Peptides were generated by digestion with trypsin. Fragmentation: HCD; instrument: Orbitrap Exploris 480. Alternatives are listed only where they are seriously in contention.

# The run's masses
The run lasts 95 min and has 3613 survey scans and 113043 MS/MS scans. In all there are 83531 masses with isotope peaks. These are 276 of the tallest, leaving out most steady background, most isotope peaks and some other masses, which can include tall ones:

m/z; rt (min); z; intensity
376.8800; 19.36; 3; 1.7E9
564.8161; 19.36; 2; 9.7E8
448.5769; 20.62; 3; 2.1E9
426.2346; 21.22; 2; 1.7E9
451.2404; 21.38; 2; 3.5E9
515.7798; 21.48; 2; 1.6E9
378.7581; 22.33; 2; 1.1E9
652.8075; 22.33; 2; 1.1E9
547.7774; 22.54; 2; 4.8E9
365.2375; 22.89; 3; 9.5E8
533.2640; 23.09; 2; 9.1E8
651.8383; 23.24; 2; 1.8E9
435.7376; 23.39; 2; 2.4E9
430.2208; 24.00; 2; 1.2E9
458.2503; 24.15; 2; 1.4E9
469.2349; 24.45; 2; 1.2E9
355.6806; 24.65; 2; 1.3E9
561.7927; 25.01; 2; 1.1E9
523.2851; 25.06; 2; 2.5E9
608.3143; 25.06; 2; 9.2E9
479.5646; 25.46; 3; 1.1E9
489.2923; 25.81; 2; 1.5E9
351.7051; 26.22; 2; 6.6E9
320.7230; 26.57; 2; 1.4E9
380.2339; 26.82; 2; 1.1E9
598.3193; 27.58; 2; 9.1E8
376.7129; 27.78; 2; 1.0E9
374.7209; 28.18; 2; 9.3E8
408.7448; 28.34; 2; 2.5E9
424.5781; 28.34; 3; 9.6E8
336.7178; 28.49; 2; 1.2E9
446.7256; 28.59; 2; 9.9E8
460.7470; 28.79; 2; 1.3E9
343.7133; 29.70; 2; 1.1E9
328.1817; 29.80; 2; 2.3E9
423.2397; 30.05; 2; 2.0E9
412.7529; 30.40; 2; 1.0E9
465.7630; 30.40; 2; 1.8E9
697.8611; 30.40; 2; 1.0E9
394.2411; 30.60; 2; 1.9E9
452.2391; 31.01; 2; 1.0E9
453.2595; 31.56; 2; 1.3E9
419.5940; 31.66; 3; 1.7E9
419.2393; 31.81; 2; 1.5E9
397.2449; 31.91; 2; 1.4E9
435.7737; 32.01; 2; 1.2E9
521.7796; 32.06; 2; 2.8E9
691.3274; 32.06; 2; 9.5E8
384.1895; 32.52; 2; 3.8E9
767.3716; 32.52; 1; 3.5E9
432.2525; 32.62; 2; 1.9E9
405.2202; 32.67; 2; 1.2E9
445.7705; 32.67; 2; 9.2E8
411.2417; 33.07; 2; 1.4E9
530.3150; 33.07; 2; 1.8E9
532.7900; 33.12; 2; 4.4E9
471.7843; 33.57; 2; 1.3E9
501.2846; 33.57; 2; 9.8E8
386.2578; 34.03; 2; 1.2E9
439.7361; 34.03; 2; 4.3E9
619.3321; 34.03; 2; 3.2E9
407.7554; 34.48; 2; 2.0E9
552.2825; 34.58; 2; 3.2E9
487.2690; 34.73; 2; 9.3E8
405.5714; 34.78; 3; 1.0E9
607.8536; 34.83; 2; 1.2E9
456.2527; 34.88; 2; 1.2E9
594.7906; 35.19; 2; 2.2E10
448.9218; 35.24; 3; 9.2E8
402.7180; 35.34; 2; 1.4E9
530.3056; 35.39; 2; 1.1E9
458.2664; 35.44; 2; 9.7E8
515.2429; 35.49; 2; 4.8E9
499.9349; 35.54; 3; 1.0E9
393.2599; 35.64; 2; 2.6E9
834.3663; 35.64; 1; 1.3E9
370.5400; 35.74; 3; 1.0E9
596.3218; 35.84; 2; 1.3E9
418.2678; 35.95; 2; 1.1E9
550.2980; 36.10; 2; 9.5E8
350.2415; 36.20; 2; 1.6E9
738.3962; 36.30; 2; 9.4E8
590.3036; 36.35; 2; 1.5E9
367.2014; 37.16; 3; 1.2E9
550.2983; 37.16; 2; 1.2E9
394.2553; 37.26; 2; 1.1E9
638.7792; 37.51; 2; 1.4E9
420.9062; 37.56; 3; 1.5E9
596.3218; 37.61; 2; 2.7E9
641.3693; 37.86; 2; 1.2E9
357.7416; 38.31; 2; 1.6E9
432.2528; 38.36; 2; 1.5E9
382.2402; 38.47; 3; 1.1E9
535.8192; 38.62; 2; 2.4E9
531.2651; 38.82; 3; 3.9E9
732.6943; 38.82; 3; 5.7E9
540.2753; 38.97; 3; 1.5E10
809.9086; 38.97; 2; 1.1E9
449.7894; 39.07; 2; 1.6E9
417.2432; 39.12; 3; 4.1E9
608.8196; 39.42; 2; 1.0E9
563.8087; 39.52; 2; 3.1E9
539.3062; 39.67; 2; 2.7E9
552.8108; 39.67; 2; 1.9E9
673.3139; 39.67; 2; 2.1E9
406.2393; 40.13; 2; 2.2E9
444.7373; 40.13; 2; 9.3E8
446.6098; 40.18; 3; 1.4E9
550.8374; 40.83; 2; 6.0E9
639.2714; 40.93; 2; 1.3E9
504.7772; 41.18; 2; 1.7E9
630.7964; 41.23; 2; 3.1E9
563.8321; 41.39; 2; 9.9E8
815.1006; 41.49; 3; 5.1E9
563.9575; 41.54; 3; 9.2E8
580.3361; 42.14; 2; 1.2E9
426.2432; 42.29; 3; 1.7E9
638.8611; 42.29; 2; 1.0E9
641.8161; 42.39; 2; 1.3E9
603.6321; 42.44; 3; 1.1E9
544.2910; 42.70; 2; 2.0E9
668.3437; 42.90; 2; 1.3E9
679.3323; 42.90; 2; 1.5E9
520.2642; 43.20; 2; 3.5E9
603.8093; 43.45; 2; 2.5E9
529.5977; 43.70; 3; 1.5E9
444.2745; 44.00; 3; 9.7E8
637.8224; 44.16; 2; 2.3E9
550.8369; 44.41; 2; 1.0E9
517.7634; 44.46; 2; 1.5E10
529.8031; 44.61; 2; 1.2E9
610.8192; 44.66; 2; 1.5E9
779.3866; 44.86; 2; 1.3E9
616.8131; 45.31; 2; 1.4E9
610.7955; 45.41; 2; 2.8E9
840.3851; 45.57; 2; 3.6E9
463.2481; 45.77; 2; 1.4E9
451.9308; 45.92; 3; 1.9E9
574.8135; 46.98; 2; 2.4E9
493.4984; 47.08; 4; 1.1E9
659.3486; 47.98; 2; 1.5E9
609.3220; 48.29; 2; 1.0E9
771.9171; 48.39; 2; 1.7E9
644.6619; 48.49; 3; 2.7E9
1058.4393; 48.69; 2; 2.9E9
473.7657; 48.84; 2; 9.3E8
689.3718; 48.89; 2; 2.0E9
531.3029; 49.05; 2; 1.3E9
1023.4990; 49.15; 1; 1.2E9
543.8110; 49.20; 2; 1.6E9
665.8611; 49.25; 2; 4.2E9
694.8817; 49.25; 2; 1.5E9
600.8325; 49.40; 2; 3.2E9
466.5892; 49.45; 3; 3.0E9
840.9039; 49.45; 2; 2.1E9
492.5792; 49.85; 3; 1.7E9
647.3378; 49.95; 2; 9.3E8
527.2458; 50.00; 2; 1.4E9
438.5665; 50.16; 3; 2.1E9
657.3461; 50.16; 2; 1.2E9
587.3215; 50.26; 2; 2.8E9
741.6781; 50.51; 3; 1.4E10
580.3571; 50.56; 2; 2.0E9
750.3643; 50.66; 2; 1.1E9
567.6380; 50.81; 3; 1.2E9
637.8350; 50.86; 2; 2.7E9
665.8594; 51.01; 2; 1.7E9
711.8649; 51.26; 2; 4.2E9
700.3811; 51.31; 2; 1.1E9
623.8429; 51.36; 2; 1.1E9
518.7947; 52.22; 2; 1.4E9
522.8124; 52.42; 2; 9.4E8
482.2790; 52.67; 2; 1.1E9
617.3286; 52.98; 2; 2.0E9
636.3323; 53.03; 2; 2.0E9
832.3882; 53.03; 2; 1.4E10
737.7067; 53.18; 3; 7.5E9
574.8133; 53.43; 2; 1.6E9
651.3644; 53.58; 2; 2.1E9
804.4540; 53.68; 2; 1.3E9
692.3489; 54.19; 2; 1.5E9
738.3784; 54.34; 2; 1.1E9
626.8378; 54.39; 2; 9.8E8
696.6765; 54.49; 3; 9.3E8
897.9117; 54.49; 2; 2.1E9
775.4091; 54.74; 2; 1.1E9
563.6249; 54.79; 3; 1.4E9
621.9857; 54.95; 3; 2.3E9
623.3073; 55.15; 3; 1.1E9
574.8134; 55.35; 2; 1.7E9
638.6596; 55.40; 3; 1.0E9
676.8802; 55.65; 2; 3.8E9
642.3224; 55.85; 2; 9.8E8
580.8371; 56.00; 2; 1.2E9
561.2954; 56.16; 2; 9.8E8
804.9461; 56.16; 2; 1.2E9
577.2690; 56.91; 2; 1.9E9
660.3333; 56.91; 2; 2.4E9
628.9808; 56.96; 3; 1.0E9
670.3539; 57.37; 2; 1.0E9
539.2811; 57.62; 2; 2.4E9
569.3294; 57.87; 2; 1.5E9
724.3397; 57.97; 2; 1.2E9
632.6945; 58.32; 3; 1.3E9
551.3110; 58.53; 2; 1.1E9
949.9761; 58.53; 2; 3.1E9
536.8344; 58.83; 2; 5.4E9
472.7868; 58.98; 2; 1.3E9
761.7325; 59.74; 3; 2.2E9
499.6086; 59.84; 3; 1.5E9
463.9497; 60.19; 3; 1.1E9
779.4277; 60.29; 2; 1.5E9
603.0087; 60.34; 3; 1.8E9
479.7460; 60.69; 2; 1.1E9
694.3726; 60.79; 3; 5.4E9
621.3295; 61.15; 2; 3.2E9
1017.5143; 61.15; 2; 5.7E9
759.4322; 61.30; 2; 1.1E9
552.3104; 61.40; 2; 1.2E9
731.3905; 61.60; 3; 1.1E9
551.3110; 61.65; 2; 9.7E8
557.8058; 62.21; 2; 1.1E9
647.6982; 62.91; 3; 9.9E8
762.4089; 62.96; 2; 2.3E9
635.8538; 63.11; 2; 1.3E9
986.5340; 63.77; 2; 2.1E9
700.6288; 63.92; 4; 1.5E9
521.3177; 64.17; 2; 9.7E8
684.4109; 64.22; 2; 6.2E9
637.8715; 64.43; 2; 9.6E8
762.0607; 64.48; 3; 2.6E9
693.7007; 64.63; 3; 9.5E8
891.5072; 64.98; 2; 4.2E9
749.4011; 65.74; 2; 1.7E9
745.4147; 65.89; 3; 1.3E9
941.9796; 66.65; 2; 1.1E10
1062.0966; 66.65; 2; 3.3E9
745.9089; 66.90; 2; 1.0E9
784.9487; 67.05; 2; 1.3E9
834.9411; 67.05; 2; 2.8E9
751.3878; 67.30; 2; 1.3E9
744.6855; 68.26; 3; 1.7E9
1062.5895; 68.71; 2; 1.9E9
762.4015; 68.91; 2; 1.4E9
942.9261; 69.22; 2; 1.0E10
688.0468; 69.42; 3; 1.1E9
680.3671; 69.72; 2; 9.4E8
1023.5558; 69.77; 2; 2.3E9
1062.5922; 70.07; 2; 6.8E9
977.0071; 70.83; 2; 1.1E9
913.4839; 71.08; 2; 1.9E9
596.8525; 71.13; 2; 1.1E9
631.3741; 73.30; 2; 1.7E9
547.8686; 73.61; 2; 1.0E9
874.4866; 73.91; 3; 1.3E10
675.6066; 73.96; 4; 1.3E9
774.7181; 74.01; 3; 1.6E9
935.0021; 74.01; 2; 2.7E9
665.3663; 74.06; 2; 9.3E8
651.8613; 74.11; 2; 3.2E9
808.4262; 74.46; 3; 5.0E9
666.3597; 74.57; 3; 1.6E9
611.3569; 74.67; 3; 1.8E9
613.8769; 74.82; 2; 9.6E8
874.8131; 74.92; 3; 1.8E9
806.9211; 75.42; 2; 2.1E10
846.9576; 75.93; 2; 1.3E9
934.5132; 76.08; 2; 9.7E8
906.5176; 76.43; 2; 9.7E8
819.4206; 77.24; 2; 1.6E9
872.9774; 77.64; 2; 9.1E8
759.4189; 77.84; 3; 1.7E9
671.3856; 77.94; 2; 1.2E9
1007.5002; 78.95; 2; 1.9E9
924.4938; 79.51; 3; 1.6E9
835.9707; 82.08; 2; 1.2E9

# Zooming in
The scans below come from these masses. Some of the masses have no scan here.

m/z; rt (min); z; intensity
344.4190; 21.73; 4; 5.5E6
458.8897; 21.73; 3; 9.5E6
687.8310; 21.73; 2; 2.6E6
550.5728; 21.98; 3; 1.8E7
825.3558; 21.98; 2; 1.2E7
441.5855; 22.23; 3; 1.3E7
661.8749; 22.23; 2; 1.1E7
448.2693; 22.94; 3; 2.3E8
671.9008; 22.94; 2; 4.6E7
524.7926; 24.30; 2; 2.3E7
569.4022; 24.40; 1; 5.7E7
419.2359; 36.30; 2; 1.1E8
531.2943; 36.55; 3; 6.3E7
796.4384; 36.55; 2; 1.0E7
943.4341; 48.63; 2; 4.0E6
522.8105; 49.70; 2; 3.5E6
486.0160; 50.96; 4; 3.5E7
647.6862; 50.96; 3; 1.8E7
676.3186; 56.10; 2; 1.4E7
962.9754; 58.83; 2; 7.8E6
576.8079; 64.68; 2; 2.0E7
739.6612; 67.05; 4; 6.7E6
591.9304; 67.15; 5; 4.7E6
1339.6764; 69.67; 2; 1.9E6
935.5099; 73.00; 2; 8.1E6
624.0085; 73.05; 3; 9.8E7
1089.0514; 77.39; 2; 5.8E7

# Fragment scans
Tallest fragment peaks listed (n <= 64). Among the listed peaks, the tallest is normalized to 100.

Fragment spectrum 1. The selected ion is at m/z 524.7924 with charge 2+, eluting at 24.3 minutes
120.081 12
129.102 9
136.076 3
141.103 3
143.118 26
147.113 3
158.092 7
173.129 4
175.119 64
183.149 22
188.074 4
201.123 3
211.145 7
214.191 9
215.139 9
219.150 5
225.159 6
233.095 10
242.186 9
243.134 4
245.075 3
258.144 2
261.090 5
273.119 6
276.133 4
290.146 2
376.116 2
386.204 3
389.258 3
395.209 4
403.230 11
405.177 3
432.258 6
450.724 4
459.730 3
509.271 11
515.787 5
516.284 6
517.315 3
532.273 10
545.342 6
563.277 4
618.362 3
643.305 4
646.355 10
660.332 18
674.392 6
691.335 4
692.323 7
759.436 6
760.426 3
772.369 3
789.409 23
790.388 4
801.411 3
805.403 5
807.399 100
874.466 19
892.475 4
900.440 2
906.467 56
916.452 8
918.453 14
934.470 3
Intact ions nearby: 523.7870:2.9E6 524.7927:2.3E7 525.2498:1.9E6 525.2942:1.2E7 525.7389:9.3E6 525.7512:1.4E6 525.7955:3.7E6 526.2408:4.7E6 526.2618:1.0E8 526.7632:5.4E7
Ion assignments: 807.399 = y6; 175.119 = y1; 906.467 = y7; 874.466 = b7; 660.332 = y5; 120.081 = imm(F); 403.230 = y3; 532.273 = y4; 646.355 = b5; 214.191 = a2; 242.186 = b2; 215.139 = internal EL-CO; 158.092 = y1-NH3; 225.159 = b2-NH3; 273.119 = y2-NH3; 516.284 = prec-NH3²⁺; 759.436 = b6; 515.787 = prec-H2O²⁺; 643.305 = y5-NH3; 276.133 = internal FQ; 243.134 = internal EL; 405.177 = internal FQE; 517.315 = b4; 618.362 = a5; 389.258 = b3; 386.204 = y3-NH3; 290.146 = y2
Top hit: K[+14.0157]VFQELDR
Confidence: fairly high, 90%

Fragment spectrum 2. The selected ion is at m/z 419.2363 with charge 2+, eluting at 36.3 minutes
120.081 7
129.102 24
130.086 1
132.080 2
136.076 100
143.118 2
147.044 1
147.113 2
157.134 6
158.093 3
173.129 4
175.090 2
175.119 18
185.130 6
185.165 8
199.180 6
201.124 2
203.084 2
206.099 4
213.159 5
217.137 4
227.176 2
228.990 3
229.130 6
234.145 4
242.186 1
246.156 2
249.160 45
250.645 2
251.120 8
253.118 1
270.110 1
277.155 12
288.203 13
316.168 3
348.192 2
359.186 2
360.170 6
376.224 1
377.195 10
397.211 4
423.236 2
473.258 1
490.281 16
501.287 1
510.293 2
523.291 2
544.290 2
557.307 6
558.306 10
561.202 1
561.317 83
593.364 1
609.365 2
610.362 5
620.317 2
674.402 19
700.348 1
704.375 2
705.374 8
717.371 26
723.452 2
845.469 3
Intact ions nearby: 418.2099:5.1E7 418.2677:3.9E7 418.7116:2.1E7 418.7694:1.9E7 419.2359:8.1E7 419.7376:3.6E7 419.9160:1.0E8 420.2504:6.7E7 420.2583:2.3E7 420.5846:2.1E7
Ion assignments: none made
Top hit: unassigned

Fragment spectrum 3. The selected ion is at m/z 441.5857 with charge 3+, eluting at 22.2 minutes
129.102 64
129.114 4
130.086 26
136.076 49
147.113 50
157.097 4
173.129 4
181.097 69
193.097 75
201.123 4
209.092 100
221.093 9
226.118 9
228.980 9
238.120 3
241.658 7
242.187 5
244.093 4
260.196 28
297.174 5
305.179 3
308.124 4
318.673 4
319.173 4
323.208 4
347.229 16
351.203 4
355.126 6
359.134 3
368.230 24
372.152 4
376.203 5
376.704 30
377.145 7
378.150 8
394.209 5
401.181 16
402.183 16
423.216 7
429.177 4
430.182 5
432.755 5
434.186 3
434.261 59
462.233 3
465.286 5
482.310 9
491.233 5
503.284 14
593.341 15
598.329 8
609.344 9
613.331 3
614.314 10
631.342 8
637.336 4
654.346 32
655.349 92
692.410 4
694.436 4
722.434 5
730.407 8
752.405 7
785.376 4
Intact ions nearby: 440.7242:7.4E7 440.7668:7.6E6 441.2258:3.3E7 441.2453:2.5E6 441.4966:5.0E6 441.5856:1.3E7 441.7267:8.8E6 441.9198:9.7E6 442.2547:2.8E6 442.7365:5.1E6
Ion assignments: 129.102 = y1-H2O; 147.113 = y1; 260.196 = y2; 130.086 = y1-NH3; 368.230 = b4; 593.341 = b6; 503.284 = y5; 614.314 = y6-NH3; 730.407 = y7; 631.342 = y6; 297.174 = b6²⁺; 465.286 = b5; 242.187 = y2-H2O; 351.203 = b4-NH3; 692.410 = b7; 613.331 = y6-H2O
Top hit: KAPAPQVQGADLK
Confidence: high, 99%

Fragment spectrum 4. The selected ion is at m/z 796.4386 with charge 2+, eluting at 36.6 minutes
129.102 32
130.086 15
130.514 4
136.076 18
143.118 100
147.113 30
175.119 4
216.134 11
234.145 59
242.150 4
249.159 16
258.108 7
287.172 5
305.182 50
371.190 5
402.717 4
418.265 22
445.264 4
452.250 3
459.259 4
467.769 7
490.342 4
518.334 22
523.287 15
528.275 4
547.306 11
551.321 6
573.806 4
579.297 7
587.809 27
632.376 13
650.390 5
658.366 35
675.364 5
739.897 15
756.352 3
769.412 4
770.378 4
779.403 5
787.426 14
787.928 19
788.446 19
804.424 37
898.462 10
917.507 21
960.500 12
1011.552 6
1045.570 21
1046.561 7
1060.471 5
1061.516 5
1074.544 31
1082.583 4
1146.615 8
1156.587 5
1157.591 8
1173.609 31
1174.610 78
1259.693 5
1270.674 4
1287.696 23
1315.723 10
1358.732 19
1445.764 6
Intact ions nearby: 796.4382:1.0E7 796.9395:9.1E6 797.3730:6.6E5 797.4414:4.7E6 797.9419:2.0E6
Ion assignments: 1174.610 = b10; 234.145 = y2; 305.182 = y3; 804.424 = b7; 658.366 = y12²⁺; 129.102 = y1-H2O; 1173.609 = y11; 1074.544 = y10; 147.113 = y1; 587.809 = b10²⁺; 1287.696 = b11; 418.265 = y4; 518.334 = b4; 1045.570 = b9; 917.507 = b8; 1358.732 = b12; 788.446 = y7; 787.928 = prec-NH3²⁺; 136.076 = imm(Y); 249.159 = a2; 523.287 = b9²⁺; 130.086 = y1-NH3; 739.897 = y13²⁺; 787.426 = prec-H2O²⁺; 632.376 = b5; 960.500 = y9; 547.306 = y5; 216.134 = y2-H2O; 1315.723 = y12; 1146.615 = a10; 1157.591 = b10-NH3; 579.297 = b10-NH3²⁺; 258.108 = internal QE; 1445.764 = b13; 287.172 = y3-H2O; 675.364 = y6; 371.190 = internal LQE; 1259.693 = a11; 402.717 = b7²⁺; 490.342 = a4; 459.259 = b8²⁺; 242.150 = internal LQ; 1270.674 = b11-NH3
Top hit: LYK[+14.0157]VNGDLQEIASK
Confidence: fairly high, 90%

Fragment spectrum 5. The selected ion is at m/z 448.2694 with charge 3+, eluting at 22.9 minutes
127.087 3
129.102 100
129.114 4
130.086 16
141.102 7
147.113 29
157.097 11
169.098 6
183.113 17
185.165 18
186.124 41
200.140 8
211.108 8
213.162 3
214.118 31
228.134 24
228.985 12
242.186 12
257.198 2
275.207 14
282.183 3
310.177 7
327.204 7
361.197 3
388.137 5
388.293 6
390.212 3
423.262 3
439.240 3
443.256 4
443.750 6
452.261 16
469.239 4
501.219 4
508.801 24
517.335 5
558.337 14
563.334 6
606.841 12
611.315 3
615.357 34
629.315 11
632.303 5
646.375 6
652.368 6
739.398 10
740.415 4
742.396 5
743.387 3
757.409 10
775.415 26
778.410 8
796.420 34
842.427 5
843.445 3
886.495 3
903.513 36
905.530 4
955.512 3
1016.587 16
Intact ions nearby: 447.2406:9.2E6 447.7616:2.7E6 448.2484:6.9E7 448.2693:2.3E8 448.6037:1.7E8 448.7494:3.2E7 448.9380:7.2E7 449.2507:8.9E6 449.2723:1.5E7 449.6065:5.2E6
Ion assignments: none made
Top hit: unidentified

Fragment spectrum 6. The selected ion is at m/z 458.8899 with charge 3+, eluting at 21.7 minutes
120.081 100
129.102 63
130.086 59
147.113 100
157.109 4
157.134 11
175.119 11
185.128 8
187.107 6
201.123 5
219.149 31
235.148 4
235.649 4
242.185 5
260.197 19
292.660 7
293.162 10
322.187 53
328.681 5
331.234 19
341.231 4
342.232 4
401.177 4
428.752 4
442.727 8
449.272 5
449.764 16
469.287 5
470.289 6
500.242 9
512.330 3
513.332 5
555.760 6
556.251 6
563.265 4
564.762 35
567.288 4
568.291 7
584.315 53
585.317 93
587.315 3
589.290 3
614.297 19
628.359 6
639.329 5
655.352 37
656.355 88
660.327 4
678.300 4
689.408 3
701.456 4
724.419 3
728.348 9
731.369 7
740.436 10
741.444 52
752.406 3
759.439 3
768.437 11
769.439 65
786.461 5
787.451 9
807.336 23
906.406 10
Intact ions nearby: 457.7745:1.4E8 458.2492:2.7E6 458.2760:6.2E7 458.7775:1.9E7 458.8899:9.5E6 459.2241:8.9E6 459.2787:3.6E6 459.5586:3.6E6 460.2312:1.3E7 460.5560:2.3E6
Ion assignments: 120.081 = imm(F); 322.187 = y2; 564.762 = y9²⁺; 219.149 = a2; 614.297 = y10²⁺; 175.119 = y1; 728.348 = y6; 500.242 = y8²⁺; 442.727 = y7²⁺; 555.760 = y9-H2O²⁺; 556.251 = y9-NH3²⁺; 401.177 = internal EDR; 157.109 = y1-H2O
Top hit: FVEDRPGHDFR
Confidence: high, 99%

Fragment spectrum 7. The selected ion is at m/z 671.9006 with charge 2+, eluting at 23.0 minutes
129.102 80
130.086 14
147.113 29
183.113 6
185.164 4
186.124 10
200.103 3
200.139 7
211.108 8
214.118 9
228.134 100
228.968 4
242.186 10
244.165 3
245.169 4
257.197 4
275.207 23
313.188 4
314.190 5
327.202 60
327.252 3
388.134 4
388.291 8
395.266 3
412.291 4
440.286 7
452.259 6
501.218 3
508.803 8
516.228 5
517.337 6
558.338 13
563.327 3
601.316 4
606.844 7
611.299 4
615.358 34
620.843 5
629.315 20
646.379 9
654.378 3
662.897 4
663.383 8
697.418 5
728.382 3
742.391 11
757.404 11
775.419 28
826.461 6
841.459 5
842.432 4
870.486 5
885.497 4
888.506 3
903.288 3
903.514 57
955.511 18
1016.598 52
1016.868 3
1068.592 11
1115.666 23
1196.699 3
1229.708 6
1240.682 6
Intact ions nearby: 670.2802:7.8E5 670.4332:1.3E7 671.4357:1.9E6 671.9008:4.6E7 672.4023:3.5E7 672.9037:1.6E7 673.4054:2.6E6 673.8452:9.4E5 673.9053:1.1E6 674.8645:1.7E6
Ion assignments: none made
Top hit: unidentified

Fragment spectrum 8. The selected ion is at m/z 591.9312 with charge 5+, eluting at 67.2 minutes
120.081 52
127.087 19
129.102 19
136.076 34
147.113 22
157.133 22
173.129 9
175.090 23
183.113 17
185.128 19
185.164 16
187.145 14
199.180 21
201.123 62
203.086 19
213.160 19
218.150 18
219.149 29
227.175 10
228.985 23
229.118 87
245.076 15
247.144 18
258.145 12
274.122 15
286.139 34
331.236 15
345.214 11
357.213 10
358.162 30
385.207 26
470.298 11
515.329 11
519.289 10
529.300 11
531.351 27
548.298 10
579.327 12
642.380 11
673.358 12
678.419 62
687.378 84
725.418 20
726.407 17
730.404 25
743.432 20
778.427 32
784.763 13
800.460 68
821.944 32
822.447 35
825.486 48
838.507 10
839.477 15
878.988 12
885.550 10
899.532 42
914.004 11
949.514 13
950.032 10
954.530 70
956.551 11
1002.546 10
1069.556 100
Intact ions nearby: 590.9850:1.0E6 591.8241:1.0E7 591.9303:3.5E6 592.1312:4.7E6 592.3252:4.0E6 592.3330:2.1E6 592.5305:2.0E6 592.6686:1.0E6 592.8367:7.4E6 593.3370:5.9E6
Ion assignments: 822.447 = y14²⁺ iso1; 136.076 = imm(Y); 821.944 = y14²⁺; 778.427 = y13²⁺; 147.113 = y1; 725.418 = b7-H2O; 743.432 = b7; 129.102 = y1-H2O; 183.113 = b2-NH3; 726.407 = b7-NH3; 839.477 = b8-NH3; 949.514 = y17²⁺; 673.358 = y11²⁺; 914.004 = y16²⁺; 642.380 = b6; 529.300 = b5; 519.289 = y13³⁺; 838.507 = b8-H2O; 548.298 = y14³⁺
Top hit: GK[+14.0157]EVTLTIAMAAISPLIEDKNHYISVK
Confidence: very low, 30%
Competing matches: GKE[+14.0157]VTLTIAMAAISPLIEDKNHYISVK - very low, 5%

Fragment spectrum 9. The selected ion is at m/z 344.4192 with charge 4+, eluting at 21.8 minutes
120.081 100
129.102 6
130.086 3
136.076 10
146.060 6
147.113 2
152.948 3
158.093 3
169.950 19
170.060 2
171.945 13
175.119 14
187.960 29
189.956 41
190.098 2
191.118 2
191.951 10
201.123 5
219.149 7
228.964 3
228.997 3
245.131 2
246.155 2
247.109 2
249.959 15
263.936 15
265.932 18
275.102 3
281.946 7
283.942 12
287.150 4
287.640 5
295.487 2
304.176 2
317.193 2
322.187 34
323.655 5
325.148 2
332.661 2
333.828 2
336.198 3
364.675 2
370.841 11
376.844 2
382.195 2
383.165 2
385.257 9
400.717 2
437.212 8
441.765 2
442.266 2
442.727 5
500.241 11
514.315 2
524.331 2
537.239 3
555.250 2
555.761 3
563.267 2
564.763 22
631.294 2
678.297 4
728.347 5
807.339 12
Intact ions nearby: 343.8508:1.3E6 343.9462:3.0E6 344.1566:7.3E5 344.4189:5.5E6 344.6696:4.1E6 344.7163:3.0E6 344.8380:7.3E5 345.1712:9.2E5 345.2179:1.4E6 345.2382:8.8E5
The same neutral mass as scan 6, at another charge and at about the same time. Recurring here: scan 6's y1, y2, y6, y7²⁺, y8²⁺ and y9²⁺.
Ion assignments: 120.081 = imm(F); 322.187 = y2; 564.763 = y9²⁺; 175.119 = y1; 500.241 = y8²⁺; 437.212 = y3; 219.149 = a2; 442.727 = y7²⁺; 287.640 = y4²⁺; 728.347 = y6; 555.761 = y9-H2O²⁺; 158.093 = y1-NH3; 364.675 = y6²⁺; 333.828 = y8³⁺; 295.487 = y7³⁺; 304.176 = y2-H2O; 376.844 = y9³⁺; 631.294 = y5
Top hit: FVEDRPGHDFR
Confidence: high, 99%

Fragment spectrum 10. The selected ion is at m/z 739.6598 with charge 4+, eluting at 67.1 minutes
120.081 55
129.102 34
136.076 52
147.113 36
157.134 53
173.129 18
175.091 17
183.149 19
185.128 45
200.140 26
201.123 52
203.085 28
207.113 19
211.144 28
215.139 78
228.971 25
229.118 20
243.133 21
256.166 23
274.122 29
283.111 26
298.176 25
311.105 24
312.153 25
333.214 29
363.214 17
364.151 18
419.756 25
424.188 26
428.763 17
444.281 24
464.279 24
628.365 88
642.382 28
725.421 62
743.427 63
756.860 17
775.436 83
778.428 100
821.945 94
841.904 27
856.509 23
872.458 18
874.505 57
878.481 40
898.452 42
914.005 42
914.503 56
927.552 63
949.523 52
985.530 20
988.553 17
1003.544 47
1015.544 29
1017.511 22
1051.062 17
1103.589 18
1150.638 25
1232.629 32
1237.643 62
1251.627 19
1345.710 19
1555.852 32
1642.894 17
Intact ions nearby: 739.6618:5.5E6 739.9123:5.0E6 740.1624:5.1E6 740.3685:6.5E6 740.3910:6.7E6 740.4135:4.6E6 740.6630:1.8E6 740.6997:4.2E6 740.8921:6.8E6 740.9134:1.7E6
Ion assignments: 778.428 = y13²⁺; 821.945 = y14²⁺; 215.139 = y4-NH3²⁺; 743.427 = b7; 927.552 = b9; 725.421 = b7-H2O; 914.503 = y16²⁺ iso1; 157.134 = internal IA-CO; 136.076 = imm(Y); 201.123 = internal VT; 949.523 = y17²⁺; 185.128 = internal IA; 914.005 = y16²⁺; 878.481 = y15²⁺; 147.113 = y1; 129.102 = y1-H2O; 1555.852 = y13; 1232.629 = y10; 333.214 = y3; 274.122 = internal AMA; 211.144 = internal PL; 203.085 = internal AM; 642.382 = b6; 200.140 = b2; 312.153 = b3-NH3; 298.176 = internal ISP; 419.756 = b8-H2O²⁺; 464.279 = b9²⁺; 856.509 = b8; 256.166 = internal AAI; 243.133 = internal IE; 229.118 = internal EV; 183.149 = internal PL-CO; 1345.710 = y11; 1103.589 = y9; 173.129 = internal VT-CO; 428.763 = b8²⁺; 175.091 = internal AM-CO; 363.214 = b7-H2O²⁺; 1642.894 = y14; 988.553 = y8
Top hit: GK[+14.0157]EVTLTIAMAAISPLIEDKNHYISVK
Confidence: fairly high, 85%

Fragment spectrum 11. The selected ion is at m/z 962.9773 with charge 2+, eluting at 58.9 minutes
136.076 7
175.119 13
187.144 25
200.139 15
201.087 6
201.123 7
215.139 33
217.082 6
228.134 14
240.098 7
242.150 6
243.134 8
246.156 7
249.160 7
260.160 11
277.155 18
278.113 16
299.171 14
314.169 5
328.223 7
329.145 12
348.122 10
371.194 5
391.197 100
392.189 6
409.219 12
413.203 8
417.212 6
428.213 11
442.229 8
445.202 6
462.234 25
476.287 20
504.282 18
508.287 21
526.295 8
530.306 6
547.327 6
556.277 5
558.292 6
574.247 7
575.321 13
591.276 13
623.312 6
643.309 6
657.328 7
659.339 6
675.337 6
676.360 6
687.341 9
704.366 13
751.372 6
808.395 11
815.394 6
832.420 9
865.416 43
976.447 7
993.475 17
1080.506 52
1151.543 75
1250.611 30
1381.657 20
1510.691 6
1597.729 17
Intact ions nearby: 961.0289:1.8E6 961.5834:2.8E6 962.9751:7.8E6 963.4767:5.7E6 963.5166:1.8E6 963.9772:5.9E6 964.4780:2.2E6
Ion assignments: none made
Top hit: not identified

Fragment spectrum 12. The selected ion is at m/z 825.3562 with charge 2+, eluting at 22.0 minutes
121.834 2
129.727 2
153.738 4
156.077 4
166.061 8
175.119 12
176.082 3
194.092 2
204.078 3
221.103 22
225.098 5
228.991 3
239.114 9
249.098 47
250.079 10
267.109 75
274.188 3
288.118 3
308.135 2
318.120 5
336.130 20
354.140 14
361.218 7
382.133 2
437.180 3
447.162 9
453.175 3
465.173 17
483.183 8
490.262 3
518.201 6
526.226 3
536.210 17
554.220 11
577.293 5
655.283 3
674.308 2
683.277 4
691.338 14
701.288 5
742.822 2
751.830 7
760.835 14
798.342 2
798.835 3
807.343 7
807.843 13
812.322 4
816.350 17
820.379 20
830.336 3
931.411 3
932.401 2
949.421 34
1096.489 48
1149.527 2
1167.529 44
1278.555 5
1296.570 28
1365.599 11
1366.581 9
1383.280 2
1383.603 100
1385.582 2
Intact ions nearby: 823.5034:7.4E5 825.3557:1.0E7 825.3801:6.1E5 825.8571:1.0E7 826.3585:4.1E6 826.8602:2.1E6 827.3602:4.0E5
Ion assignments: 1383.603 = y12; 267.109 = b2; 1096.489 = y9; 249.098 = b2-H2O; 1167.529 = y10; 949.421 = y8; 1296.570 = y11; 820.379 = y7; 336.130 = b3-H2O; 536.210 = b5-H2O; 816.350 = prec-H2O²⁺; 465.173 = b4-H2O; 354.140 = b3; 691.338 = y6; 760.835 = y13²⁺; 175.119 = y1; 1365.599 = y12-H2O; 554.220 = b5; 250.079 = b2-NH3; 239.114 = a2; 1366.581 = y12-NH3; 483.183 = b4; 361.218 = y3; 751.830 = y13-H2O²⁺; 701.288 = b6; 1278.555 = y11-H2O; 225.098 = internal HS; 577.293 = y5; 683.277 = b6-H2O; 812.322 = b7-H2O; 830.336 = b7; 526.226 = a5; 490.262 = y4; 931.411 = y8-H2O; 288.118 = internal SEA; 274.188 = y2; 932.401 = y8-NH3; 674.308 = y6-NH3
Top hit: Q[+0.9840]HSEAFEENSESVR
Confidence: high, 99%

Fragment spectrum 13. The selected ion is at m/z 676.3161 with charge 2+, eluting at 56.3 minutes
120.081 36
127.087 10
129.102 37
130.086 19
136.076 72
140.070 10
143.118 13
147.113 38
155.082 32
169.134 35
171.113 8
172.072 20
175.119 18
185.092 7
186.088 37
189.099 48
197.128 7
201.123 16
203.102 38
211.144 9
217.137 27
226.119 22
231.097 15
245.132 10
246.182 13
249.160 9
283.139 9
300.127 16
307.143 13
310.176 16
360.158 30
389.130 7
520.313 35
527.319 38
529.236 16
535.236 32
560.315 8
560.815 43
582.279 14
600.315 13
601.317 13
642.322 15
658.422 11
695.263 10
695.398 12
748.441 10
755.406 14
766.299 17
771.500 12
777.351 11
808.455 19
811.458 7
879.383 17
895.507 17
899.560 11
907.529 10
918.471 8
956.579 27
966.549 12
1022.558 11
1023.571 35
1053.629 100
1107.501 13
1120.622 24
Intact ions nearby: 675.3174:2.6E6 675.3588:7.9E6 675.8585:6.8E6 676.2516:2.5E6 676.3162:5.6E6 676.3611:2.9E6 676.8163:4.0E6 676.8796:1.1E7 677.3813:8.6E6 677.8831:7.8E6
Ion assignments: 147.113 = y1; 129.102 = y1-H2O; 535.236 = y4; 360.158 = b3; 217.137 = a2; 130.086 = y1-NH3; 879.383 = y7; 766.299 = y6; 1107.501 = y9; 307.143 = y2; 695.263 = y5; 245.132 = b2
Top hit: LMDILAC[+57.0215]PMC[+57.0215]K
Confidence: low, 50%
Competing matches: LMDLLAC[+57.0215]PMC[+57.0215]K - low, 50%
Probably co-isolated: GGGQPGGALADLIVK, 2+, precursor 676.88. Ions: 172.072 = b3; 246.182 = y2; 300.127 = b4; 771.500 = y7; 899.560 = y9; 956.579 = y10; 1053.629 = y11

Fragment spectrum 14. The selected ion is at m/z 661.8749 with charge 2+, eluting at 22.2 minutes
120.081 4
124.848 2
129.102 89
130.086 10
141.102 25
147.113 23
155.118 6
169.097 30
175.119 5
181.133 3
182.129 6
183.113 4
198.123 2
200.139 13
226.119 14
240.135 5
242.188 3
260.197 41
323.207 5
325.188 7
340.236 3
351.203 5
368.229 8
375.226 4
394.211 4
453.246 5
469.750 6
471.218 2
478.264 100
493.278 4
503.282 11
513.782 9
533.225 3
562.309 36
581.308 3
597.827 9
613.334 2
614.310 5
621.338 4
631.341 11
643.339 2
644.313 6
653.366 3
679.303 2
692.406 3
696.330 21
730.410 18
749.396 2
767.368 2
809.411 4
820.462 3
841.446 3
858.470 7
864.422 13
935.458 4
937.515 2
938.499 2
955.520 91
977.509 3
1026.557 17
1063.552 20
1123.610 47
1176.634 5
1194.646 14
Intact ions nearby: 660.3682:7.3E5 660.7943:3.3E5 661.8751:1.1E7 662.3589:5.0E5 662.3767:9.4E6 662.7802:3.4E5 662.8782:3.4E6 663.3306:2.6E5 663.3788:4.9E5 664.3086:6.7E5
The same neutral mass as scan 3, in a different charge state and at about the same time. The peaks in common include scan 3's b4, b7, y1, y2, y5, y6 and y7.
Ion assignments: 478.264 = y9²⁺; 955.520 = y9; 129.102 = y1-H2O; 1123.610 = y11; 260.197 = y2; 562.309 = y11²⁺; 169.097 = internal AP; 141.102 = internal AP-CO; 147.113 = y1; 1063.552 = b11; 730.410 = y7; 1026.557 = y10; 1194.646 = y12; 226.119 = internal PQ; 200.139 = b2; 631.341 = y6; 503.282 = y5; 130.086 = y1-NH3; 597.827 = y12²⁺; 513.782 = y10²⁺; 368.229 = b4; 858.470 = y8; 325.188 = internal PQV; 469.750 = y9-NH3²⁺; 182.129 = b2-H2O; 614.310 = y6-NH3; 1176.634 = b12; 351.203 = b4-NH3; 453.246 = internal PQVQ; 240.135 = internal APA; 493.278 = internal PAPQV; 183.113 = b2-NH3; 621.338 = internal PAPQVQ; 394.211 = internal PAPQ; 375.226 = y3; 692.406 = b7; 242.188 = y2-H2O; 820.462 = b8; 841.446 = y8-NH3; 340.236 = a4; 653.366 = prec-NH3²⁺; 581.308 = internal PQVQGA; 613.334 = y6-H2O; 937.515 = y9-H2O; 938.499 = y9-NH3; 198.123 = internal PQ-CO
Top hit: KAPAPQVQGADLK
Confidence: high, 99%

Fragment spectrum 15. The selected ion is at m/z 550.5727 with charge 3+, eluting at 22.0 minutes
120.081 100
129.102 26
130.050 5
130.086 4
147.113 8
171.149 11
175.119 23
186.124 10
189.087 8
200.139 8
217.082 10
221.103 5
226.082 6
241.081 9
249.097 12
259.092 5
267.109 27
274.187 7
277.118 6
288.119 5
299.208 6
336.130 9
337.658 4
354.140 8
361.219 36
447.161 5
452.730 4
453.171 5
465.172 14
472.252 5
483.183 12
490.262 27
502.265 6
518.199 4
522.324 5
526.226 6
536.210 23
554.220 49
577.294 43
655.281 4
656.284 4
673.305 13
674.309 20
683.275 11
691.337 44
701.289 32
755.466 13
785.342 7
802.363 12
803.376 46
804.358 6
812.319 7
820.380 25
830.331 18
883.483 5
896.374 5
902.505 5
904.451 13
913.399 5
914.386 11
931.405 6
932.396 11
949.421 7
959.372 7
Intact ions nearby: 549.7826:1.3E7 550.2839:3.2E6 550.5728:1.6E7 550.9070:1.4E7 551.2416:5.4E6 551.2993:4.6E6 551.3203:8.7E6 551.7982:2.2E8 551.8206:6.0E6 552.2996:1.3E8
The same neutral mass as scan 12, in a different charge state and at about the same time. Shared peaks include scan 12's y1, y2, y3, y4, y5, y6, y7 and y8.
Ion assignments: 120.081 = imm(F); 554.220 = b5; 691.337 = y6; 577.294 = y5; 361.219 = y3; 701.289 = b6; 267.109 = b2; 490.262 = y4; 820.380 = y7; 175.119 = y1; 536.210 = b5-H2O; 674.309 = y6-NH3; 830.331 = b7; 465.172 = b4-H2O; 249.097 = b2-H2O; 483.183 = b4; 802.363 = y7-H2O; 932.396 = y8-NH3; 683.275 = b6-H2O; 217.082 = internal SE; 336.130 = b3-H2O; 241.081 = internal EE-H2O; 354.140 = b3; 189.087 = internal SE-CO; 959.372 = b8; 274.187 = y2; 949.421 = y8; 812.319 = b7-H2O; 526.226 = a5; 931.405 = y8-H2O; 277.118 = internal FE; 472.252 = y4-H2O; 259.092 = internal EE; 288.119 = internal SEA; 337.658 = y6-NH3²⁺
Top hit: Q[+0.9840]HSEAFEENSESVR
Confidence: high, 99%

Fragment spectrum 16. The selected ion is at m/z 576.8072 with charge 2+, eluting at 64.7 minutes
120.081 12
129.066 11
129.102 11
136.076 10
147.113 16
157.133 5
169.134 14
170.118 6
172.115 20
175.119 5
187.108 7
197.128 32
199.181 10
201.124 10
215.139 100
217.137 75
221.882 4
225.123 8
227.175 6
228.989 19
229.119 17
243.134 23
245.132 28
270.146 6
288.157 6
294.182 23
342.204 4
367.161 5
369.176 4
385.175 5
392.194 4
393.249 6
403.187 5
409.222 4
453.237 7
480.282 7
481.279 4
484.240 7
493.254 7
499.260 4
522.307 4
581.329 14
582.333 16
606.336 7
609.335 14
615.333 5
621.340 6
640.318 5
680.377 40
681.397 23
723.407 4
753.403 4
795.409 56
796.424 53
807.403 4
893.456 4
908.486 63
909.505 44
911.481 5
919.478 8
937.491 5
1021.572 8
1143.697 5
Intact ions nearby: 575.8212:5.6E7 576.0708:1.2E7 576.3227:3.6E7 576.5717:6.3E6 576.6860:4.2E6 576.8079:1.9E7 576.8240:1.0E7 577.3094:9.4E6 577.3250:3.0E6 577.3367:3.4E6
Ion assignments: 217.137 = a2; 908.486 = y8; 795.409 = y7; 680.377 = y6; 245.132 = b2; 609.335 = y5; 120.081 = imm(F); 1021.572 = y9; 175.119 = y1; 409.222 = y3; 342.204 = internal ILD; 522.307 = y4; 392.194 = y3-NH3
Top hit: MILDASIFSR
Confidence: high, 99%

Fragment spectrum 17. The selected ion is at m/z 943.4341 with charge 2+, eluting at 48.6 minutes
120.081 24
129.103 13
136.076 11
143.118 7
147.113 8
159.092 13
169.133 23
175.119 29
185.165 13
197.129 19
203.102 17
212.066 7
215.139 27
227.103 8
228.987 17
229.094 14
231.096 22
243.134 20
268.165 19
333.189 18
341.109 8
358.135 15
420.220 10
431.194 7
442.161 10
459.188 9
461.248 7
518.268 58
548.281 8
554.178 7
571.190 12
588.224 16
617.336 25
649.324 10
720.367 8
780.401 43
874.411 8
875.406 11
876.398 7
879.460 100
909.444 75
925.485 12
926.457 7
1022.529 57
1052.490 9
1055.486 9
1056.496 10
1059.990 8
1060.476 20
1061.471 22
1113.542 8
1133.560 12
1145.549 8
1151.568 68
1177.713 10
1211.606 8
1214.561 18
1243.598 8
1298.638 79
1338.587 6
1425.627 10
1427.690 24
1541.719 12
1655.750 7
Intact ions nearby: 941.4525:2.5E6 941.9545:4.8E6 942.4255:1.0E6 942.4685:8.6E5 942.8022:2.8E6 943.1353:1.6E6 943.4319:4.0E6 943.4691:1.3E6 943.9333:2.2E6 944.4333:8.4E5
Ion assignments: 1298.638 = y11; 909.444 = y8; 1151.568 = y10; 518.268 = y5; 1022.529 = y9; 780.401 = y7; 175.119 = y1; 215.139 = internal EI-CO; 617.336 = y6; 120.081 = imm(F); 1427.690 = y12; 231.096 = b2; 243.134 = internal EI; 333.189 = y3; 203.102 = a2; 588.224 = b5; 358.135 = internal ENN; 229.094 = internal NN; 1133.560 = y10-H2O; 1541.719 = y13; 136.076 = imm(Y); 442.161 = b4-NH3; 1425.627 = b12; 459.188 = b4; 461.248 = y4
Top hit: TENNEFEIEYVGQGTR
Confidence: high, 99%

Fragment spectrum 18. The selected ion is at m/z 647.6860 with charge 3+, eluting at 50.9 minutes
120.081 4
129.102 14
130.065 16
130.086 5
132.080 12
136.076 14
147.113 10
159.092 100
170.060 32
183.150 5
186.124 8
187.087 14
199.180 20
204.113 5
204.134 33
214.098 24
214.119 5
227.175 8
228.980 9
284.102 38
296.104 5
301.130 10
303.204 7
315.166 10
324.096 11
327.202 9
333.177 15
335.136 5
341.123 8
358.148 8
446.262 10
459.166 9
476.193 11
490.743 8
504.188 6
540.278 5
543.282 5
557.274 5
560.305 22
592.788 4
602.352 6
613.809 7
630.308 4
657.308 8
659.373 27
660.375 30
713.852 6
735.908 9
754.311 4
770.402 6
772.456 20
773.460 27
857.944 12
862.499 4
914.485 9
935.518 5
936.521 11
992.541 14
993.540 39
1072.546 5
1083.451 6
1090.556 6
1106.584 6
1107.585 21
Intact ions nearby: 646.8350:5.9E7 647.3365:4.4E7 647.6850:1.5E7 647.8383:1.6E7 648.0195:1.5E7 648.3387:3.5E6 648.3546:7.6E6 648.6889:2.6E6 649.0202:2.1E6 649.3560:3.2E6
Ion assignments: 204.134 = y2; 199.180 = a2; 129.102 = y1-H2O; 857.944 = y15²⁺; 147.113 = y1; 735.908 = y13²⁺; 914.485 = y16²⁺; 186.124 = y2-H2O; 490.743 = b8²⁺; 227.175 = b2; 303.204 = y3; 613.809 = b10²⁺; 602.352 = y6; 770.402 = b13²⁺; 130.086 = y1-NH3; 540.278 = b9²⁺; 862.499 = y8; 120.081 = imm(F)
Top hit: ILEDTRHDVFLAEVVGK
Confidence: high, 99%

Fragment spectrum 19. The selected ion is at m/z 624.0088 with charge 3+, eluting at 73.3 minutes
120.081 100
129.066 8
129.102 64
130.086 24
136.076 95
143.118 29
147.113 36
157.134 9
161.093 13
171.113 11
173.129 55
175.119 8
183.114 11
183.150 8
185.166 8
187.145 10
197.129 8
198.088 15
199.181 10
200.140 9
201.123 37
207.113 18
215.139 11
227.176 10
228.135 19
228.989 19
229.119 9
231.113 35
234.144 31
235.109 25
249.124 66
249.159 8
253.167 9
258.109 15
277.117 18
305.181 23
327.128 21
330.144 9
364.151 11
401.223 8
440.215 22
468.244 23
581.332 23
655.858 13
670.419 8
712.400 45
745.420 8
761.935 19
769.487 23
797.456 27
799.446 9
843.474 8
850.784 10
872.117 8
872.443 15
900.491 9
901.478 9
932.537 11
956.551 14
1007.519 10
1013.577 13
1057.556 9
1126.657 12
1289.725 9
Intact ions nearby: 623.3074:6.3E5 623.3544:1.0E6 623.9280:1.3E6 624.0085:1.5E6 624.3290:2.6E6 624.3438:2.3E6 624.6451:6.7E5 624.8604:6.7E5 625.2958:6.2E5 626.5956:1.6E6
Ion assignments: 120.081 = imm(F); 136.076 = imm(Y); 249.124 = a2; 129.102 = y1-H2O; 712.400 = y12²⁺; 147.113 = y1; 234.144 = y2; 143.118 = internal AV-CO; 797.456 = y14²⁺; 235.109 = internal YA; 130.086 = y1-NH3; 581.332 = y5; 305.181 = y3; 468.244 = y4; 761.935 = y13²⁺; 207.113 = internal YA-CO; 277.117 = b2; 655.858 = y11²⁺; 215.139 = internal TL; 171.113 = internal AV; 364.151 = internal FDT; 187.145 = internal TL-CO; 227.176 = internal LL; 199.181 = internal LL-CO; 1057.556 = y9; 330.144 = b3-H2O; 197.129 = internal TL-H2O
Top hit: EFAVLRPFDTLLYASK
Confidence: high, 99%

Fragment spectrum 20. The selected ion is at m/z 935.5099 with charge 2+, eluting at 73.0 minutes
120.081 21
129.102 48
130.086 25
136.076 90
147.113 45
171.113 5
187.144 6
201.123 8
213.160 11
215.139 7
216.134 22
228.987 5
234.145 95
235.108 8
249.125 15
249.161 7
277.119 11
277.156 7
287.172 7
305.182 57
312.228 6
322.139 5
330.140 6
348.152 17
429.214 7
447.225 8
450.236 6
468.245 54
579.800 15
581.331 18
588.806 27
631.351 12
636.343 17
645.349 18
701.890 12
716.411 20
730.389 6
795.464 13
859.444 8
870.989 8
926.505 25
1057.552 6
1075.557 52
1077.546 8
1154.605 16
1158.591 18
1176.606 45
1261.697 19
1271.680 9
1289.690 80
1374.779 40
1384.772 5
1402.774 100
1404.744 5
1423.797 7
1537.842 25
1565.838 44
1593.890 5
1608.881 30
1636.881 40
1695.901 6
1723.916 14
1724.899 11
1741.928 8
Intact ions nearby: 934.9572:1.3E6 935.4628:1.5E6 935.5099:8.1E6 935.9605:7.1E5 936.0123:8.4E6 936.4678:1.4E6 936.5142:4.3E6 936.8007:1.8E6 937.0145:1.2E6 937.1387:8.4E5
Same neutral mass as scan 19, at another charge and at about the same time. Recurring here: that scan's b2, y1, y2, y3, y4, y5 and y9.
Ion assignments: 1402.774 = b12; 234.145 = y2; 136.076 = imm(Y); 1289.690 = b11; 305.182 = y3; 468.245 = y4; 1075.557 = b9; 129.102 = y1-H2O; 147.113 = y1; 1176.606 = b10; 1565.838 = b13; 1374.779 = a12; 1636.881 = b14; 1608.881 = a14; 588.806 = b10²⁺; 1537.842 = a13; 130.086 = y1-NH3; 926.505 = prec-H2O²⁺; 216.134 = y2-H2O; 120.081 = imm(F); 716.411 = b6; 1261.697 = a11; 1158.591 = b10-H2O; 581.331 = y5; 645.349 = b11²⁺; 636.343 = b11-H2O²⁺; 348.152 = b3; 1154.605 = y10; 579.800 = b10-H2O²⁺; 249.125 = a2; 1723.916 = b15; 795.464 = y7; 701.890 = b12²⁺; 277.119 = b2; 213.160 = internal VL; 1271.680 = b11-H2O; 870.989 = y15²⁺; 447.225 = b4; 235.108 = internal YA; 287.172 = y3-H2O; 429.214 = b4-H2O; 1423.797 = y12; 215.139 = internal TL; 277.156 = internal LY; 249.161 = internal LY-CO; 187.144 = internal TL-CO; 1057.552 = y9; 450.236 = y4-H2O; 171.113 = internal AV; 1384.772 = b12-H2O; 1593.890 = y14; 322.139 = internal YAS
Top hit: EFAVLRPFDTLLYASK
Confidence: high, 99%

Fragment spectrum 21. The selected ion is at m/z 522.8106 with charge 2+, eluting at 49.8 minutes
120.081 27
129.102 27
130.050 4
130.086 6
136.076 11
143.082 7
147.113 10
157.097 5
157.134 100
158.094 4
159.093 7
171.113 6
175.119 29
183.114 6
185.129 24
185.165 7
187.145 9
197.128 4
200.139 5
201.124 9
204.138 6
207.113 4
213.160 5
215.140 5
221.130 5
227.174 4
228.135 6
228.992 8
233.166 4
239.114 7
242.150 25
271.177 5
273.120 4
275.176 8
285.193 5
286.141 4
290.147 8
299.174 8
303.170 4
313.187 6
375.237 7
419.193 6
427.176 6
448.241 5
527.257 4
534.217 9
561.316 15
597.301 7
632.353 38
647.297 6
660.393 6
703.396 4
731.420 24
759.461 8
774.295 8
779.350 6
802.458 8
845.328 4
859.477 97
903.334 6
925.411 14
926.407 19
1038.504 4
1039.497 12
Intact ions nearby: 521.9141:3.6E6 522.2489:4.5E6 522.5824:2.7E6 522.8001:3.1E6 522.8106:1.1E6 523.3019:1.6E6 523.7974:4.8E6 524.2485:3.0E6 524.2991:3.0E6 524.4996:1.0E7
Ion assignments: none made
Top hit: no reliable match

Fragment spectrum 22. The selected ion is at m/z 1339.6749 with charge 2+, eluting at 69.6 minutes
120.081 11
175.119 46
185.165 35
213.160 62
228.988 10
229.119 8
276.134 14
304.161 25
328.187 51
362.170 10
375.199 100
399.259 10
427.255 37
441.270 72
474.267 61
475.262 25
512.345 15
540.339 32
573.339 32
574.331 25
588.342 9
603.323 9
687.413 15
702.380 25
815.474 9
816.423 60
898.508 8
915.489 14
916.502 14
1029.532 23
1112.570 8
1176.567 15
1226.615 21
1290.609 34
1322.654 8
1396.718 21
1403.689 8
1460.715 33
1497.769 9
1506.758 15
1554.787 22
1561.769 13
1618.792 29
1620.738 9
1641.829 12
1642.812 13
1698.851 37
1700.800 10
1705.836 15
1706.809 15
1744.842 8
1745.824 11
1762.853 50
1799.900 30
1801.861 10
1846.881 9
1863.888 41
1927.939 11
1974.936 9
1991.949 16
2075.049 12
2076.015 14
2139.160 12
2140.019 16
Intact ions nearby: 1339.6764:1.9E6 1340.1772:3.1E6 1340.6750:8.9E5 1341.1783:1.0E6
Ion assignments: 375.199 = y3; 441.270 = b4; 213.160 = b2; 328.187 = internal VLD; 175.119 = y1; 427.255 = internal VLDV; 185.165 = a2; 540.339 = b5; 304.161 = y2; 687.413 = b6; 1176.567 = y22²⁺; 512.345 = a5; 120.081 = imm(F); 362.170 = internal DVF; 898.508 = b8-H2O
Top hit: IVLDVFQTGSGTGLNMNVN[+0.9840]EVLAER at M+1
Confidence: very low, 30%
Competing matches: IVLDVFQTGSGTGLNMN[+0.9840]VNEVLAER at M+1 - very low, 30%; IVLDVFQTGSGTGLN[+0.9840]MNVNEVLAER at M+1 - very low, 25%

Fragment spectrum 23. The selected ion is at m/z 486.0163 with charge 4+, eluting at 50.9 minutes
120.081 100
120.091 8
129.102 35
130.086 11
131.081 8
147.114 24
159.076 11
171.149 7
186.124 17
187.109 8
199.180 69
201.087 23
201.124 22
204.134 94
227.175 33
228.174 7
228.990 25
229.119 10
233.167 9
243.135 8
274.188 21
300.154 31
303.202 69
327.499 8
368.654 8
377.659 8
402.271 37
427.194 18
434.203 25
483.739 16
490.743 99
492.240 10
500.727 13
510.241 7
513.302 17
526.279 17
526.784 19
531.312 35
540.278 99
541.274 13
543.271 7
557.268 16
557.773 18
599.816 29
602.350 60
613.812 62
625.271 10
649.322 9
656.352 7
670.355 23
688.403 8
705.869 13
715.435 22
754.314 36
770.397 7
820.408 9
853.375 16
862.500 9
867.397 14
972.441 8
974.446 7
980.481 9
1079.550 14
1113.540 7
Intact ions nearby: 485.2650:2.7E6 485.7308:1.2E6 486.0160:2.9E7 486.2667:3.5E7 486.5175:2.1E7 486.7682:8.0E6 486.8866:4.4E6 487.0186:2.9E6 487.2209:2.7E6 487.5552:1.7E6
The same neutral mass as scan 18, in a different charge state and at about the same time. Shared peaks include that scan's b9²⁺, b10²⁺, b13²⁺, y1, y2, y3, y6 and y8.
Ion assignments: 120.081 = imm(F); 490.743 = b8²⁺; 540.278 = b9²⁺; 204.134 = y2; 303.202 = y3; 199.180 = a2; 613.812 = b10²⁺; 602.350 = y6; 402.271 = y4; 129.102 = y1-H2O; 531.312 = y5; 227.175 = b2; 300.154 = internal AEV; 147.114 = y1; 201.087 = internal AE; 670.355 = b11²⁺; 201.124 = internal EV-CO; 715.435 = y7; 186.124 = y2-H2O; 513.302 = y5-H2O; 1079.550 = b9; 705.869 = b12²⁺; 130.086 = y1-NH3; 229.119 = internal EV; 980.481 = b8; 862.500 = y8; 327.499 = b8³⁺; 187.109 = y2-NH3; 243.135 = internal LE; 510.241 = internal DTRH; 770.397 = b13²⁺
Top hit: ILEDTRHDVFLAEVVGK
Confidence: high, 99%

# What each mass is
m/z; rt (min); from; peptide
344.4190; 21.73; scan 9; FVEDRPGHDFR
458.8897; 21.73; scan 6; FVEDRPGHDFR
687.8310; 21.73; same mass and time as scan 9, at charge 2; FVEDRPGHDFR
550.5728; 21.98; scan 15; Q[+0.9840]HSEAFEENSESVR
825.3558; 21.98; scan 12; Q[+0.9840]HSEAFEENSESVR
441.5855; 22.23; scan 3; KAPAPQVQGADLK
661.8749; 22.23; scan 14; KAPAPQVQGADLK
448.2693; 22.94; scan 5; unlabelled
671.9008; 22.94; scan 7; unlabelled
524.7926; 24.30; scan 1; K[+14.0157]VFQELDR
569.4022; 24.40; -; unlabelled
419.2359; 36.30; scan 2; unlabelled
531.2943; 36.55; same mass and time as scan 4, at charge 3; LYK[+14.0157]VNGDLQEIASK
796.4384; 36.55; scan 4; LYK[+14.0157]VNGDLQEIASK
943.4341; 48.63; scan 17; TENNEFEIEYVGQGTR
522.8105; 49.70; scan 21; unlabelled
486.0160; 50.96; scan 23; ILEDTRHDVFLAEVVGK
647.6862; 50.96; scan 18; ILEDTRHDVFLAEVVGK
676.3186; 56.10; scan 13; LMDILAC[+57.0215]PMC[+57.0215]K (I or L uncertain)
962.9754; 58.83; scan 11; unlabelled
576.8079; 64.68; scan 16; MILDASIFSR
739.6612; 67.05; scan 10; GK[+14.0157]EVTLTIAMAAISPLIEDKNHYISVK
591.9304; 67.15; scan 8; GK[+14.0157]EVTLTIAMAAISPLIEDKNHYISVK (only a guess)
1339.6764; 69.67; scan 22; IVLDVFQTGSGTGLNMNVN[+0.9840]EVLAER at M+1 (uncertain)
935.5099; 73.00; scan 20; EFAVLRPFDTLLYASK
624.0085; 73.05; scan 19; EFAVLRPFDTLLYASK
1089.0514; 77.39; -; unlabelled